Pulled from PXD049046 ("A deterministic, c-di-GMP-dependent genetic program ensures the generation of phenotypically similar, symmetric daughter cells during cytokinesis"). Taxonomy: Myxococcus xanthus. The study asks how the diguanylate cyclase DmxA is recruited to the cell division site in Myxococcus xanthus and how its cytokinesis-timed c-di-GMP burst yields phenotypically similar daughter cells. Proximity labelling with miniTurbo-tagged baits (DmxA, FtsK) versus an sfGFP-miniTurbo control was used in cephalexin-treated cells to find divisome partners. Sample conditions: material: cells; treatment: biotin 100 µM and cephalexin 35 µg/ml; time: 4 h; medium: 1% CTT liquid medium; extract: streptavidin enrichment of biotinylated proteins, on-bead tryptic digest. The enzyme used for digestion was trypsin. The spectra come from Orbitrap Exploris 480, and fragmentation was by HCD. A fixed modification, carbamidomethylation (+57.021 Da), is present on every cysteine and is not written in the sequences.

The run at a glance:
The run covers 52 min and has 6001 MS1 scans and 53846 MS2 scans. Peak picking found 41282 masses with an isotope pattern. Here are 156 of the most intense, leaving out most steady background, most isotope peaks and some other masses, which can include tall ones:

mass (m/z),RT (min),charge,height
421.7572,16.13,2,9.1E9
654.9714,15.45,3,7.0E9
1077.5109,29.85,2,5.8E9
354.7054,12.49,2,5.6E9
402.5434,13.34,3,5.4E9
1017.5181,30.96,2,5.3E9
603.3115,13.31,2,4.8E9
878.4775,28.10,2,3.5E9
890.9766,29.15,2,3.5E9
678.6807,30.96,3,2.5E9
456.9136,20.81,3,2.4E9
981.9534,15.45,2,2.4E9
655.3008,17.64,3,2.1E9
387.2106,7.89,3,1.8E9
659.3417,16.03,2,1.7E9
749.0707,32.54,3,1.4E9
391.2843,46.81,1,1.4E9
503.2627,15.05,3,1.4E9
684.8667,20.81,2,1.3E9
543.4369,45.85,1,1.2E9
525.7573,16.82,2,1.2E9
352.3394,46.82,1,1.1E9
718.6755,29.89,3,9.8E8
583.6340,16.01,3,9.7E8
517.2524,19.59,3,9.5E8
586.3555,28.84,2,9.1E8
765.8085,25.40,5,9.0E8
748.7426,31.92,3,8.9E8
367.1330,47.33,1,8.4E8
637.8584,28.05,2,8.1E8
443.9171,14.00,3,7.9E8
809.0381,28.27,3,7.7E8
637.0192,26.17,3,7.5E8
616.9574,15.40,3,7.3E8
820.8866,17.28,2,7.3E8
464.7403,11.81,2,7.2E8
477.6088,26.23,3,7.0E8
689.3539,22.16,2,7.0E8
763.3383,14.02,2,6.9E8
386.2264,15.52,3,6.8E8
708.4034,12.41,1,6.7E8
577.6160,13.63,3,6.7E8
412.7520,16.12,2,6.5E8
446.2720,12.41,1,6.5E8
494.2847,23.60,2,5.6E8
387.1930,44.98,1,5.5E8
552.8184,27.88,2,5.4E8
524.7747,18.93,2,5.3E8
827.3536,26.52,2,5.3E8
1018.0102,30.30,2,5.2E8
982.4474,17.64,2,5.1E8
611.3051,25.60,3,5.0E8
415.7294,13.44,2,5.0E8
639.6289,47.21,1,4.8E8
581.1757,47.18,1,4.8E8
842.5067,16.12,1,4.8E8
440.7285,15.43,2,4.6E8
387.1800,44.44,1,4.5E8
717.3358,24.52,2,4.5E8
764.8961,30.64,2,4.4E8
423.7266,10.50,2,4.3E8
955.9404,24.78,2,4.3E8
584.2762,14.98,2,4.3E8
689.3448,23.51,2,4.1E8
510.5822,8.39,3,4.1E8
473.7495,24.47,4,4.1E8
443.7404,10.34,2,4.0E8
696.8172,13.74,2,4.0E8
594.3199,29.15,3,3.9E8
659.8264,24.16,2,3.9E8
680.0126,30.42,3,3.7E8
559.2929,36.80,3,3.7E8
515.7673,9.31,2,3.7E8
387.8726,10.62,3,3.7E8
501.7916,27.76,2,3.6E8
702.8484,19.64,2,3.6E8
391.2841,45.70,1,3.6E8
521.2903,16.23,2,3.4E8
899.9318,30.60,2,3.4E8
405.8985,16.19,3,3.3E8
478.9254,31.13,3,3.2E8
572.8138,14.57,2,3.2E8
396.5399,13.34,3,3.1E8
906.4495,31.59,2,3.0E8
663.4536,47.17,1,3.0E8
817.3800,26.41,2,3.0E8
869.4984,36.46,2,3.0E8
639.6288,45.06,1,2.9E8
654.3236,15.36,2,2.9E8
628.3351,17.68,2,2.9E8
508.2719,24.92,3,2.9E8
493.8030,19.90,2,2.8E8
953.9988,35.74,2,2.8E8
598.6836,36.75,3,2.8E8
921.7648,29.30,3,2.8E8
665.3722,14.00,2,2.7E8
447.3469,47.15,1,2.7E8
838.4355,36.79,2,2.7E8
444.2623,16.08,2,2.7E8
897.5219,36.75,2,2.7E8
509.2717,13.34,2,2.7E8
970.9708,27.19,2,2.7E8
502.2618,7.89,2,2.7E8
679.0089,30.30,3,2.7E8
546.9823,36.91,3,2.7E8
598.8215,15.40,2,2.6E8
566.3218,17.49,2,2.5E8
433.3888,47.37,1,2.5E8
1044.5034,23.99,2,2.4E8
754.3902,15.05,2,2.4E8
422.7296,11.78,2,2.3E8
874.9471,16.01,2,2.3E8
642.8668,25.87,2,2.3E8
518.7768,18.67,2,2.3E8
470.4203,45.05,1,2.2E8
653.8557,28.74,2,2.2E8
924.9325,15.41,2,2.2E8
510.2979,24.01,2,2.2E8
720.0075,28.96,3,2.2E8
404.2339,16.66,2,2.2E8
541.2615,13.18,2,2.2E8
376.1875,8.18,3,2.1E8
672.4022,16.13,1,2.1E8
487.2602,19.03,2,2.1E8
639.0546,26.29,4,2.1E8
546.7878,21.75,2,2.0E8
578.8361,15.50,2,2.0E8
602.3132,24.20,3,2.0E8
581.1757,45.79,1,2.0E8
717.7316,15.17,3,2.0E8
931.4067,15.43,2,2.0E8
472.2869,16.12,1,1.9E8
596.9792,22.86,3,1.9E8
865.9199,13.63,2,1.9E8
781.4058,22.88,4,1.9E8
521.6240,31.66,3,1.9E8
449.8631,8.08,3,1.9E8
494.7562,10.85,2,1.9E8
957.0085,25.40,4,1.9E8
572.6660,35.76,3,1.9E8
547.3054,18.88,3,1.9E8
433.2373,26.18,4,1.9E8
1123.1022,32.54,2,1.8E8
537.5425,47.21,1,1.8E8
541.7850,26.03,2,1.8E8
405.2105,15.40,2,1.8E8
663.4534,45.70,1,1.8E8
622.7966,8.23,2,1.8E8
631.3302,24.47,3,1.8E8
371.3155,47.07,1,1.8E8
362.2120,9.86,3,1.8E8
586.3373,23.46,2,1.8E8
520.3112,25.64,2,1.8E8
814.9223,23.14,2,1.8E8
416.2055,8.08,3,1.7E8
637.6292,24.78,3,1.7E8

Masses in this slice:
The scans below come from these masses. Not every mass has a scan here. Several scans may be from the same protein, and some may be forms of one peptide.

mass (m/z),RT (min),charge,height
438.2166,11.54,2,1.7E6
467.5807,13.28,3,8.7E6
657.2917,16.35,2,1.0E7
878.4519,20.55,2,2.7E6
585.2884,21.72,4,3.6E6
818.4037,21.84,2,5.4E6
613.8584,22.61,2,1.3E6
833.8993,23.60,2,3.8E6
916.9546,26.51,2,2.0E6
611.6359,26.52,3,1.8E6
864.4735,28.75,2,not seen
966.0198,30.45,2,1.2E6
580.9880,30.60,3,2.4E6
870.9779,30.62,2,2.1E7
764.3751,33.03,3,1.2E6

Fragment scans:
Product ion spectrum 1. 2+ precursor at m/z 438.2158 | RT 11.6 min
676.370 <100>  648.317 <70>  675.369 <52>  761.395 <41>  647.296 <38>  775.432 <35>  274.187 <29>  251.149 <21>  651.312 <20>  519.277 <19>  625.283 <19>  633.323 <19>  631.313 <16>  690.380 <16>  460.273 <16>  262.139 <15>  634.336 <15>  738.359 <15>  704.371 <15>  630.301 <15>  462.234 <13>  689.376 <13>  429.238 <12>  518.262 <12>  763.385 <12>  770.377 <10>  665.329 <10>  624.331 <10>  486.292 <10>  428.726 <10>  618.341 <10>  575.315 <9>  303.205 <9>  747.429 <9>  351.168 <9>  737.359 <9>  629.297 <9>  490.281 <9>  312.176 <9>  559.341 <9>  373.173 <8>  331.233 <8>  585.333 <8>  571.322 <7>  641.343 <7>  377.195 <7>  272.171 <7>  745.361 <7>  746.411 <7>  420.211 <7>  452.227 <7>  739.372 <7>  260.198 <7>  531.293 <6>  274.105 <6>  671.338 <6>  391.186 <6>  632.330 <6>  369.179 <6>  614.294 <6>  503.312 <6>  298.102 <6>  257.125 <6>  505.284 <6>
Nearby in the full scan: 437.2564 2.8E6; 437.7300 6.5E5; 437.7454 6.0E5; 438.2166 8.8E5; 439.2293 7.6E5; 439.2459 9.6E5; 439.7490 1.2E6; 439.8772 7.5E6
Annotation: 262.139 is y2 | 391.186 is y3 | 625.283 is y5 | 738.359 is y6 | 251.149 is b2 | 614.294 is b5 | 373.173 is y3-H2O
Peptide: HIYAEDK
Reliability: 0.90
Alternative assignments: none found

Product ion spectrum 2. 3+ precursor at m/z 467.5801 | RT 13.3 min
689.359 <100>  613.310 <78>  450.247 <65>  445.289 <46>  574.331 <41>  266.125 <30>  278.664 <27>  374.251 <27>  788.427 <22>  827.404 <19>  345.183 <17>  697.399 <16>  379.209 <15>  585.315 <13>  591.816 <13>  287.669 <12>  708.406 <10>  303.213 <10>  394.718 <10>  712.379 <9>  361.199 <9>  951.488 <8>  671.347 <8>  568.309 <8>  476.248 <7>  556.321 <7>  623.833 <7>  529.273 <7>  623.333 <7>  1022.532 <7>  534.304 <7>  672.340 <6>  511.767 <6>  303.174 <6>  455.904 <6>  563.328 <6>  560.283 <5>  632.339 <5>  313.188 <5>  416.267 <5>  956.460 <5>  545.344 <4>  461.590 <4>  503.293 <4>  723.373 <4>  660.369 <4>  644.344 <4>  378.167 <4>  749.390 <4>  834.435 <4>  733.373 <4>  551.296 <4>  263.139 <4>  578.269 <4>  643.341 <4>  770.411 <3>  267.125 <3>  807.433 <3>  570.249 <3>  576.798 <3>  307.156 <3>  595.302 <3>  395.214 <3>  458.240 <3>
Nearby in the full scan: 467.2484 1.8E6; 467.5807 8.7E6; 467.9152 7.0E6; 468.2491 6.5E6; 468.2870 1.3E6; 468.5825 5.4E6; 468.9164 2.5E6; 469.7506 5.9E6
Annotation: 303.213 is y2 | 374.251 is y3 | 445.289 is y4 | 574.331 is y5 | 287.669 is y5²⁺ | 689.359 is y6 | 345.183 is y6²⁺ | 788.427 is y7 | 394.718 is y7²⁺ | 951.488 is y8 | 476.248 is y8²⁺ | 1022.532 is y9 | 511.767 is y9²⁺ | 568.309 is y10²⁺ | 632.339 is y11²⁺ | 266.125 is b2 | 379.209 is b3 | 450.247 is b4 | 613.310 is b5 | 307.156 is b5²⁺ | 712.379 is b6 | 827.404 is b7 | 556.321 is y5-H2O | 278.664 is y5-H2O²⁺ | 671.347 is y6-H2O | 770.411 is y7-H2O | 623.333 is y11-H2O²⁺ | 361.199 is b3-H2O | 595.302 is b5-H2O | 585.315 is a5 | 263.139 is int. YV | 313.188 is int. QLA | 378.167 is int. YVD | 623.833 is y11-H2O²⁺ isotope
Peptide: HQLAYVDEAAKR
Reliability: 0.99
Alternative assignments: none found

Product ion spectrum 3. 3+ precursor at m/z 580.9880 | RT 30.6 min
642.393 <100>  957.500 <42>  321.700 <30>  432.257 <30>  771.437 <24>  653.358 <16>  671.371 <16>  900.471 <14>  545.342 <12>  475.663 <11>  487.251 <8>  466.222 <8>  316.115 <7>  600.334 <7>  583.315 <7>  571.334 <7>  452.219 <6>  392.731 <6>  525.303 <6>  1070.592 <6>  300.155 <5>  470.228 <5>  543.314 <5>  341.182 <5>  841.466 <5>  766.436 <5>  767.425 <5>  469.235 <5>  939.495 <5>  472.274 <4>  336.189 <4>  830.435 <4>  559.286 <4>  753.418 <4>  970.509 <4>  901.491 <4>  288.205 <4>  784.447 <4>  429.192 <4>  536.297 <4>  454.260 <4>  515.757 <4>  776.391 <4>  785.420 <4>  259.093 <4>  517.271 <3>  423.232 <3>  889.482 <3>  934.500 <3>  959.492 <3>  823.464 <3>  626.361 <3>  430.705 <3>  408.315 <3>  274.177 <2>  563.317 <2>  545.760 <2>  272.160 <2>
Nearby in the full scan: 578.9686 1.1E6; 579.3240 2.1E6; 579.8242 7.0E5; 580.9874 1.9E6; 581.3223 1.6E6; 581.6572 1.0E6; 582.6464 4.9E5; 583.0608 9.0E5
Annotation: 288.205 is y2 | 432.257 is y4 | 545.342 is y5 | 642.393 is y6 | 321.700 is y6²⁺ | 771.437 is y7 | 900.471 is y8 | 957.500 is y9 | 1070.592 is y10 | 487.251 is b5 | 600.334 is b6 | 671.371 is b7 | 784.447 is b8 | 970.509 is b10 | 753.418 is y7-H2O | 939.495 is y9-H2O | 469.235 is b5-H2O | 470.228 is b5-NH3 | 583.315 is b6-NH3 | 653.358 is b7-H2O | 766.436 is b8-H2O | 767.425 is b8-NH3 | 823.464 is b9-H2O | 259.093 is int. EE | 272.160 is int. GTL | 300.155 is int. LGE | 316.115 is int. GEE
Peptide: QSGTLLALGEEPIGSLR
Reliability: 0.99
Alternative assignments: none found

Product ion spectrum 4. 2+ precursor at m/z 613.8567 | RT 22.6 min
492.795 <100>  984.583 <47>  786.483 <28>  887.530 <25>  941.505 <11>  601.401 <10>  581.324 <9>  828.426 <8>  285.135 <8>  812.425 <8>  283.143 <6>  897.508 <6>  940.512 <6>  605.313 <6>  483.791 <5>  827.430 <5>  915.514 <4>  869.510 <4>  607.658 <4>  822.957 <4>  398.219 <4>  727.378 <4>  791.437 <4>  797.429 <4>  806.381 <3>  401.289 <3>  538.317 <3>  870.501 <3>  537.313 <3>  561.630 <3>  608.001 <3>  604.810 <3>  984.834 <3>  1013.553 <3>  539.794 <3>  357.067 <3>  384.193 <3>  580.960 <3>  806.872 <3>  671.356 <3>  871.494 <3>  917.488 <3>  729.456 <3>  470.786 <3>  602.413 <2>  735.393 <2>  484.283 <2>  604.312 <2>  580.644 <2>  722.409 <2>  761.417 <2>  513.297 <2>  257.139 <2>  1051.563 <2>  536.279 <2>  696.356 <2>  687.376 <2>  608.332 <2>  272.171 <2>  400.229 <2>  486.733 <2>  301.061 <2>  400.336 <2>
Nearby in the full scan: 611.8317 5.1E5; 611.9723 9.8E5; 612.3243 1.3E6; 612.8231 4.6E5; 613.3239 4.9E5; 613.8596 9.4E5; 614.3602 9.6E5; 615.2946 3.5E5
Annotation: 401.289 is y3 | 601.401 is y5 | 729.456 is y6 | 786.483 is y7 | 887.530 is y8 | 984.583 is y9 | 492.795 is y9²⁺ | 870.501 is y8-NH3 | 483.791 is y9-H2O²⁺ | 484.283 is y9-NH3²⁺
Peptide: LEPTGQSLLLR
Reliability: 0.99
Alternative assignments: none found

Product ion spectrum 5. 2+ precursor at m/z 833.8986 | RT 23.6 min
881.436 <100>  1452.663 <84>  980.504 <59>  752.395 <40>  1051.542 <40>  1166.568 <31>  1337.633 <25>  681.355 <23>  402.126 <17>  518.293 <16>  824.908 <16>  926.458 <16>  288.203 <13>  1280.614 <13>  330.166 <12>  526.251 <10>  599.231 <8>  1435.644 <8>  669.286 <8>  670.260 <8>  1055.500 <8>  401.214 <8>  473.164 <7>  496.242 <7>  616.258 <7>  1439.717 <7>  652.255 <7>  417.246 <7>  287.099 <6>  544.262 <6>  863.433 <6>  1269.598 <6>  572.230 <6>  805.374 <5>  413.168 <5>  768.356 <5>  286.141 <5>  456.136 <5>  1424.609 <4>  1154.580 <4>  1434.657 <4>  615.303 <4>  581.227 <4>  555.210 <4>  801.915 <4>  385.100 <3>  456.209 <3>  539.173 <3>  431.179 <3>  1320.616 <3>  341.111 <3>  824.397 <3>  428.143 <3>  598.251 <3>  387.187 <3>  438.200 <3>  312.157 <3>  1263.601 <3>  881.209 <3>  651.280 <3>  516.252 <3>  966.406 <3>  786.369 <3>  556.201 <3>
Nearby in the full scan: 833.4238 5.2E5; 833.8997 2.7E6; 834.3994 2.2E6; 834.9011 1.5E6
Annotation: 288.203 is y2 | 417.246 is y3 | 518.293 is y4 | 681.355 is y5 | 752.395 is y6 | 881.436 is y7 | 980.504 is y8 | 1051.542 is y9 | 1166.568 is y10 | 1280.614 is y11 | 1337.633 is y12 | 1452.663 is y13 | 330.166 is b3 | 387.187 is b4 | 616.258 is b6 | 786.369 is b8 | 863.433 is y7-H2O | 1320.616 is y12-NH3 | 1434.657 is y13-H2O | 1435.644 is y13-NH3 | 312.157 is b3-H2O | 598.251 is b6-H2O | 599.231 is b6-NH3 | 669.286 is b7-H2O | 768.356 is b8-H2O | 286.141 is int. IN[Deamidated]G | 287.099 is int. N[Deamidated]GN | 402.126 is int. N[Deamidated]GND
Peptide: TIN[Deamidated]GNDAVEAYTELR
Reliability: 0.99
Alternative assignments: none found

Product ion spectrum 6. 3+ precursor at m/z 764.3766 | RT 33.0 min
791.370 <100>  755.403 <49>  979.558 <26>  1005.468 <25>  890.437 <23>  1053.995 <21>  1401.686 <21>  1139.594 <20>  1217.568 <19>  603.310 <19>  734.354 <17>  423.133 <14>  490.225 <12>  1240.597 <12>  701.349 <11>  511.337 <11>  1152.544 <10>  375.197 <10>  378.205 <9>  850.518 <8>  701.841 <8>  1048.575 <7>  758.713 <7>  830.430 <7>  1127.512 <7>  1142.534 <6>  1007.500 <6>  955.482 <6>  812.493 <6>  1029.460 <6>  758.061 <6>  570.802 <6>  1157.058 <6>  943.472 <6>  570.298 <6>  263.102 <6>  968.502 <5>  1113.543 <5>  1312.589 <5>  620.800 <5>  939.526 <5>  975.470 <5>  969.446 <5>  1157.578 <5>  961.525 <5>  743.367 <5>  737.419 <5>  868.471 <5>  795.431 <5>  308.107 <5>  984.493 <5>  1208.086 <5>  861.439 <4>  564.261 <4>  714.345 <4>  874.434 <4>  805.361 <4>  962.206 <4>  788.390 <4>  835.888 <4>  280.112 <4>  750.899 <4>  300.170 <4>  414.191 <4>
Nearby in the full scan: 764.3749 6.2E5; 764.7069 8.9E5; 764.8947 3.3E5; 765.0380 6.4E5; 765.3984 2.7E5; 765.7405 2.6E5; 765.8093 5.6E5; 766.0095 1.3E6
Annotation: 375.197 is y3 | 490.225 is y4 | 603.310 is y5 | 734.354 is y6 | 791.370 is y7 | 890.437 is y8 | 1005.468 is y9 | 1152.544 is y10 | 1312.589 is y11 | 1053.995 is y18²⁺ | 511.337 is b5 | 737.419 is b7 | 850.518 is b8 | 979.558 is b9 | 1139.594 is b10 | 570.298 is b10²⁺ | 1401.686 is b12 | 701.349 is b12²⁺ | 758.713 is p-NH3³⁺ | 263.102 is int. FD | 280.112 is int. CF-CO | 308.107 is int. CF | 423.133 is int. CFD | 570.802 is b10²⁺ isotope
Peptide: AIGLRPELECFDVGMIDEAR
Reliability: 0.99
Alternative assignments: none found

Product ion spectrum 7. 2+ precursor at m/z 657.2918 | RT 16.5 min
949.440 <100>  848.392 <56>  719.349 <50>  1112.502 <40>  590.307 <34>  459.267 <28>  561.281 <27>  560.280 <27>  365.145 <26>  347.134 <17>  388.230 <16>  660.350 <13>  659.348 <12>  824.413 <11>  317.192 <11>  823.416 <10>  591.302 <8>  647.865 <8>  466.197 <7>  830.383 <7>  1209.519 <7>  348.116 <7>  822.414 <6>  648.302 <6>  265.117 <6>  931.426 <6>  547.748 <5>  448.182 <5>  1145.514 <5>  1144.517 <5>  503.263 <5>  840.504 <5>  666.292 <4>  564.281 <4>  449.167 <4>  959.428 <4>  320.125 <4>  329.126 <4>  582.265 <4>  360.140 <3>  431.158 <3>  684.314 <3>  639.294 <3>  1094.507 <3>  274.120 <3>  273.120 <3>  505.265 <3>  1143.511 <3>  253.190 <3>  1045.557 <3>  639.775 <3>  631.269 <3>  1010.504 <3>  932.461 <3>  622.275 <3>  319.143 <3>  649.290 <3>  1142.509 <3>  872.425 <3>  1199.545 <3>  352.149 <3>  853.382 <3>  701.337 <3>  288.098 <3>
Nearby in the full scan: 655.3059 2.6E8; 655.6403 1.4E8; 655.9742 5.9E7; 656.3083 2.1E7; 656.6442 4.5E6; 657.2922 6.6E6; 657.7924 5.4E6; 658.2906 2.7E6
Annotation: 317.192 is y3 | 388.230 is y4 | 459.267 is y5 | 590.307 is y6 | 719.349 is y7 | 848.392 is y8 | 949.440 is y9 | 1112.502 is y10 | 1199.545 is y11 | 365.145 is b3 | 466.197 is b4 | 701.337 is y7-H2O | 830.383 is y8-H2O | 931.426 is y9-H2O | 547.748 is y10-H2O²⁺ | 347.134 is b3-H2O | 348.116 is b3-NH3 | 448.182 is b4-H2O | 449.167 is b4-NH3 | 265.117 is int. YT | 274.120 is int. MAA | 352.149 is int. SYT | 360.140 is int. TEE
Peptide: NSYTEEMAAAAR
Reliability: 0.99
Alternative assignments: none found

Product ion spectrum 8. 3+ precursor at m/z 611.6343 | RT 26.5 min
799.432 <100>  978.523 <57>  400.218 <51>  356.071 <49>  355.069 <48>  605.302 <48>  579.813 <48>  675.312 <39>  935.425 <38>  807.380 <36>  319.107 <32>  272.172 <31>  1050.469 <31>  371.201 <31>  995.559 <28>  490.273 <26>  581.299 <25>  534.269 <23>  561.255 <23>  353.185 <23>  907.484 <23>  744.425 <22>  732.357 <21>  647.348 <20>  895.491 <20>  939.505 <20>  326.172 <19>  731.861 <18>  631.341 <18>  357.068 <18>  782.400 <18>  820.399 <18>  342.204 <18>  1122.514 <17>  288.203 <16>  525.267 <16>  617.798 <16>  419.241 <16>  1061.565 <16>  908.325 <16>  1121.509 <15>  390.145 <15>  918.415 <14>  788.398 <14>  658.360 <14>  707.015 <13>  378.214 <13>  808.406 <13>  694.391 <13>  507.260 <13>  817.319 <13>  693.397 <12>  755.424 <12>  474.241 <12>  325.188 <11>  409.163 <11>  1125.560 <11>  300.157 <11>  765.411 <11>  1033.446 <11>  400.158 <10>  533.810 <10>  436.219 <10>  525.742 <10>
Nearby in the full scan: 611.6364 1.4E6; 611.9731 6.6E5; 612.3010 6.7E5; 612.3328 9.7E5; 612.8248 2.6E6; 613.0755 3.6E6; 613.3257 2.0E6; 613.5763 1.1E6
Annotation: 272.172 is y2 | 419.241 is y3 | 490.273 is y4 | 605.302 is y5 | 820.399 is y7 | 935.425 is y8 | 731.861 is y13²⁺ | 353.185 is b3-H2O | 525.267 is b5-H2O | 732.357 is y13²⁺ isotope
Peptide: ELQTAIELDSQDAFPR
Reliability: 0.90
Alternative assignments: none found
Likely also present: QQLIDLADQCLYHSK (3+), giving 534.269 is y4 | 647.348 is y5 | 807.380 is y6 | 1050.469 is y8 | 1121.509 is y9

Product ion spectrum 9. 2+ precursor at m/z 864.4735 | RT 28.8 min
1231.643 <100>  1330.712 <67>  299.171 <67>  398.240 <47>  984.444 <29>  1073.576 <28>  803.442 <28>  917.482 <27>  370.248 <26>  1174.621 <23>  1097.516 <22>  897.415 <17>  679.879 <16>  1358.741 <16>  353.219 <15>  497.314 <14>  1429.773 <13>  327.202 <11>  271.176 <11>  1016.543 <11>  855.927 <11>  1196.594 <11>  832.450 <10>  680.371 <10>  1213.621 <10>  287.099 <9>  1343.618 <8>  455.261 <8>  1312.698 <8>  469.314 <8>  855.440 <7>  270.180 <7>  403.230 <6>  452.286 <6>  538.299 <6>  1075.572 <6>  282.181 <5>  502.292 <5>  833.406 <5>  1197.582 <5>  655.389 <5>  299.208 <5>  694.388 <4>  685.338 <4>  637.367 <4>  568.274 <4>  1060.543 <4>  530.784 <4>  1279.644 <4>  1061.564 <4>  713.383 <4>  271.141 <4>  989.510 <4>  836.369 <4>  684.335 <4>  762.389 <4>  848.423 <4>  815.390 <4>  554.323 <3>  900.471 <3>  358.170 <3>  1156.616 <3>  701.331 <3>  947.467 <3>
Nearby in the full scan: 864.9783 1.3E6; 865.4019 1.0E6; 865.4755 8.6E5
Annotation: 403.230 is y3 | 502.292 is y4 | 803.442 is y7 | 917.482 is y8 | 1016.543 is y9 | 1073.576 is y10 | 1174.621 is y11 | 1231.643 is y12 | 1330.712 is y13 | 1429.773 is y14 | 299.171 is b4 | 398.240 is b5 | 497.314 is b6 | 554.323 is b7 | 1156.616 is y11-H2O | 1213.621 is y12-H2O | 1312.698 is y13-H2O | 637.367 is b8-H2O | 694.388 is b9-H2O | 1061.564 is b13-H2O | 271.176 is a4 | 370.248 is a5 | 469.314 is a6 | 270.180 is int. VAV | 271.141 is int. GVN | 327.202 is int. GVAV
Peptide: AGVAVVGTGVNPGFVLDR
Reliability: 0.99
Alternative assignments: none found

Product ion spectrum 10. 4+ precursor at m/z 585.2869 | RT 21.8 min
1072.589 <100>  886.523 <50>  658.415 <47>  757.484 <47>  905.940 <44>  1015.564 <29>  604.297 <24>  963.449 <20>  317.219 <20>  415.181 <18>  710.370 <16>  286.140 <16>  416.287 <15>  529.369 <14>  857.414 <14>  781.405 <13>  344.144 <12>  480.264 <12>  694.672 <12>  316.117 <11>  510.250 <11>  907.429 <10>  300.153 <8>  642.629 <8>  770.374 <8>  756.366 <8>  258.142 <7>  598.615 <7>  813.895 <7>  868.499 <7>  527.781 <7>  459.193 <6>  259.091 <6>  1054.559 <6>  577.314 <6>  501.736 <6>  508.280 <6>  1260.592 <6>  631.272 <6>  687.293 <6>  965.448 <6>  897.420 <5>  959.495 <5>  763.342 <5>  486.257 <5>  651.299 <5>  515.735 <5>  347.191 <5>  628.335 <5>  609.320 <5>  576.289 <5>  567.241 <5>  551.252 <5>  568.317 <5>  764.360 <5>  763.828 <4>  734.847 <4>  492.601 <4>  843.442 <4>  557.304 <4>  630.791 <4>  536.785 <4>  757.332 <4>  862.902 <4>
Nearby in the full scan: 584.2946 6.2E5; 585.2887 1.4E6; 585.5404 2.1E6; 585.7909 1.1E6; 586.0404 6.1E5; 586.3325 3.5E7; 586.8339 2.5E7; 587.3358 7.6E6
Annotation: 347.191 is y3 | 510.250 is y4 | 609.320 is y5 | 710.370 is y6 | 781.405 is y7 | 770.374 is y14²⁺ | 813.895 is y15²⁺ | 857.414 is y16²⁺ | 905.940 is y17²⁺ | 604.297 is y17³⁺ | 963.449 is y18²⁺ | 642.629 is y18³⁺ | 756.366 is y21³⁺ | 300.153 is b3 | 258.142 is y2-H2O | 897.420 is y17-NH3²⁺ | 344.144 is int. DLD | 551.252 is int. PSSAHA
Peptide: AIDLDPSSAHAHDNLATVYAEK
Reliability: 0.99
Alternative assignments: none found

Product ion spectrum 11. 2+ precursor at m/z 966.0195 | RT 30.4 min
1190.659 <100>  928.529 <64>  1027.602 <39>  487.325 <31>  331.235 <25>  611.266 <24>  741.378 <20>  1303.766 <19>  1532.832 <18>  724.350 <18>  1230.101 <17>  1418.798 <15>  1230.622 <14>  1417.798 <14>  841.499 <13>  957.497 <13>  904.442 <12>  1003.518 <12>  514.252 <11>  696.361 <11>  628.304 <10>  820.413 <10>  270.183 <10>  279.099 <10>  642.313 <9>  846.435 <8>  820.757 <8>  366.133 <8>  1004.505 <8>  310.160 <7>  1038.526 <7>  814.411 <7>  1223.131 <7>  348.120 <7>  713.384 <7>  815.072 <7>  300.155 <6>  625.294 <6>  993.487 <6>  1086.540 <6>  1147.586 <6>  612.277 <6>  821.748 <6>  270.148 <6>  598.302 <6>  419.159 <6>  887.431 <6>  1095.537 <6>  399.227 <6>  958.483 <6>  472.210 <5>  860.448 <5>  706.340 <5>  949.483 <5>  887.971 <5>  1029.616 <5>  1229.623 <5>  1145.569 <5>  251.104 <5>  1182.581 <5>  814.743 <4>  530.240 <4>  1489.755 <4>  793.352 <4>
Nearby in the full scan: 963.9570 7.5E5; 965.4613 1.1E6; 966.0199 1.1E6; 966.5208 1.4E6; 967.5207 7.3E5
Annotation: 331.235 is y3 | 487.325 is y5 | 841.499 is y6 | 928.529 is y7 | 1027.602 is y8 | 1190.659 is y9 | 1303.766 is y10 | 1417.798 is y11 | 1532.832 is y12 | 887.971 is y14²⁺ | 270.183 is b3 | 399.227 is b4 | 514.252 is b5 | 628.304 is b6 | 741.378 is b7 | 904.442 is b8 | 1003.518 is b9 | 611.266 is b6-NH3 | 724.350 is b7-NH3 | 887.431 is b8-NH3 | 713.384 is a7 | 957.497 is p-NH3²⁺ | 300.155 is int. GLE | 598.302 is int. VSK[Biotin]G | 1418.798 is y11 isotope
Peptide: VGLEDNIYVSK[Biotin]GVLAK
Reliability: 0.90
Alternative assignments: none found

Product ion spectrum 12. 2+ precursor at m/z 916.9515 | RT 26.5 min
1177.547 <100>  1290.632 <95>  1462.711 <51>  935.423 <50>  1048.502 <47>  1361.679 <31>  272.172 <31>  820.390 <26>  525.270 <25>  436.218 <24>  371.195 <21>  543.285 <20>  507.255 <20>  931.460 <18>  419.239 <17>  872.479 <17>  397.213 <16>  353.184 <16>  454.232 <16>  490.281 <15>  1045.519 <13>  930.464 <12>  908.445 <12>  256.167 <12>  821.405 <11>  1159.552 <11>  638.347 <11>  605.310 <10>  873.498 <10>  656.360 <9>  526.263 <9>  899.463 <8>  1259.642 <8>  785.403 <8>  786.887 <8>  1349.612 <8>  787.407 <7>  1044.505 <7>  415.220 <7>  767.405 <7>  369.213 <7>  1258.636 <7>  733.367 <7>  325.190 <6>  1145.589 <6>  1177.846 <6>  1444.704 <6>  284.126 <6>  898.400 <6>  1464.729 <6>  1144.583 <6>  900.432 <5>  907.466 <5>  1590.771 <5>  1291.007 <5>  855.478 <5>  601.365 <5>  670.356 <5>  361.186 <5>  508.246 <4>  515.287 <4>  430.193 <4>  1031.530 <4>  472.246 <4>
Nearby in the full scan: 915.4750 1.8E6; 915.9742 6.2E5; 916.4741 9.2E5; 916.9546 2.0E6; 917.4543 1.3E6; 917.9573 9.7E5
Same neutral mass as scan 8, in a different charge state and at about the same time. Shared peaks include scan 8's y2, y3, y4, y5, y7 and y8.
Annotation: 272.172 is y2 | 419.239 is y3 | 490.281 is y4 | 605.310 is y5 | 733.367 is y6 | 820.390 is y7 | 935.423 is y8 | 1048.502 is y9 | 1177.547 is y10 | 1290.632 is y11 | 1361.679 is y12 | 1462.711 is y13 | 1590.771 is y14 | 371.195 is b3 | 472.246 is b4 | 543.285 is b5 | 656.360 is b6 | 785.403 is b7 | 1159.552 is y10-H2O | 1444.704 is y13-H2O | 786.887 is y14-H2O²⁺ | 353.184 is b3-H2O | 454.232 is b4-H2O | 525.270 is b5-H2O | 638.347 is b6-H2O | 767.405 is b7-H2O | 908.445 is p-NH3²⁺ | 415.220 is int. TAIE
Peptide: ELQTAIELDSQDAFPR
Reliability: 0.99
Alternative assignments: none found

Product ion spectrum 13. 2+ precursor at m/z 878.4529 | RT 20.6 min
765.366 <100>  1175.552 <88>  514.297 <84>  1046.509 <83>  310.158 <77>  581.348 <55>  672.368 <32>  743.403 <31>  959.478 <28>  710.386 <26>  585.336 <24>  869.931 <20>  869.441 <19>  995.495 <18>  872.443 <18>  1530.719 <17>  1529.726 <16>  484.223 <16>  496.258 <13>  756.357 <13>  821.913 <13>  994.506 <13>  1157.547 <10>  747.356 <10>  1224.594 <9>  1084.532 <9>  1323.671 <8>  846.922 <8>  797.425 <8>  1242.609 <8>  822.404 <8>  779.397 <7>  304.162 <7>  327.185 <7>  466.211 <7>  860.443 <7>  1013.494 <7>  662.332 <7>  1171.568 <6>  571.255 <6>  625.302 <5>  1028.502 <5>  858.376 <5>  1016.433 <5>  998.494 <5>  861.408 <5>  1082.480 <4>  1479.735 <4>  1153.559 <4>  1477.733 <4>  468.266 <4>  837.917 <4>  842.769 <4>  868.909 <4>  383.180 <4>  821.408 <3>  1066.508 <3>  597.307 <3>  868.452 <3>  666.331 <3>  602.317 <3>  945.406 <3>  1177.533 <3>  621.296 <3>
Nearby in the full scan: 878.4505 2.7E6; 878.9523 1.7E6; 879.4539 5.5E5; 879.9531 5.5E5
Annotation: 304.162 is y2 | 514.297 is y4 | 585.336 is y5 | 672.368 is y6 | 743.403 is y7 | 872.443 is y8 | 959.478 is y9 | 1046.509 is y10 | 1175.552 is y11 | 1529.726 is y12 | 765.366 is y12²⁺ | 821.913 is y13²⁺ | 581.348 is b3 | 710.386 is b4 | 797.425 is b5 | 1013.494 is b7 | 1084.532 is b8 | 1171.568 is b9 | 1242.609 is b10 | 1028.502 is y10-H2O | 1157.547 is y11-H2O | 756.357 is y12-H2O²⁺ | 995.495 is b7-H2O | 1153.559 is b9-H2O | 1224.594 is b10-H2O | 869.441 is p-H2O²⁺ | 869.931 is p-NH3²⁺ | 466.211 is int. K[Biotin]E-H2O | 468.266 is int. IK[Biotin] | 484.223 is int. K[Biotin]E | 571.255 is int. K[Biotin]ES | 597.307 is int. IK[Biotin]E | 1530.719 is y12 isotope
Peptide: LIK[Biotin]ESSEASAPLER
Reliability: 0.90
Alternative assignments: none found

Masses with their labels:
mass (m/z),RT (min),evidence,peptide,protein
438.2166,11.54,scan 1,HIYAEDK,2-oxoisovalerate dehydrogenase subunit alpha (Q1D3P1)
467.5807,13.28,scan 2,HQLAYVDEAAKR,3-keto-5-aminohexanoate cleavage protein (A0A4Y6CI68)
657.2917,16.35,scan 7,NSYTEEMAAAAR,2-oxoisovalerate dehydrogenase subunit alpha (Q1D3P1)
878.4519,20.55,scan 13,LIK[Biotin]ESSEASAPLER,2-oxoisovalerate dehydrogenase subunit alpha (Q1D3P1)
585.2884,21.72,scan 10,AIDLDPSSAHAHDNLATVYAEK,kapB
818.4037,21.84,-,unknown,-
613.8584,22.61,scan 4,LEPTGQSLLLR,glgA
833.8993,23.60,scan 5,TIN[Deamidated]GNDAVEAYTELR,2-oxoisovalerate dehydrogenase subunit alpha (Q1D3P1)
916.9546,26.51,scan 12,ELQTAIELDSQDAFPR,kapB
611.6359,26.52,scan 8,ELQTAIELDSQDAFPR,kapB
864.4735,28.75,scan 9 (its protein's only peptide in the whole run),AGVAVVGTGVNPGFVLDR,Dihydrodipicolinate reductase (A0AAE6KTR3) (rests on one peptide)
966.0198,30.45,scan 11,VGLEDNIYVSK[Biotin]GVLAK,3-keto-5-aminohexanoate cleavage protein (A0A4Y6CI68)
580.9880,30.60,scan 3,QSGTLLALGEEPIGSLR,2-oxoisovalerate dehydrogenase subunit alpha (Q1D3P1)
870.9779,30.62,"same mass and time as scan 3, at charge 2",QSGTLLALGEEPIGSLR,2-oxoisovalerate dehydrogenase subunit alpha (Q1D3P1)
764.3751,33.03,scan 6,AIGLRPELECFDVGMIDEAR,3-keto-5-aminohexanoate cleavage protein (A0A4Y6CI68)

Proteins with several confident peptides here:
- Scans 1, 3, 5, 7 and 13: 5 peptides of 2-oxoisovalerate dehydrogenase subunit alpha (MXAN_4564, Q1D3P1). These scans cover residues 6-19, 85-101, 225-239, 303-314 and 330-336 of its 336 residues.
- Scans 2, 6 and 11: 3 peptides of 3-keto-5-aminohexanoate cleavage protein (HNV28_02845, A0A4Y6CI68). These scans cover residues 139-158, 210-221 and 227-242 of its 275 residues.
- Scans 8, 10 and 12: 2 peptides of Serine/threonine kinase associate protein KapB (kapB, Q93NC5). These scans cover residues 37-58 and 134-149 of its 271 residues.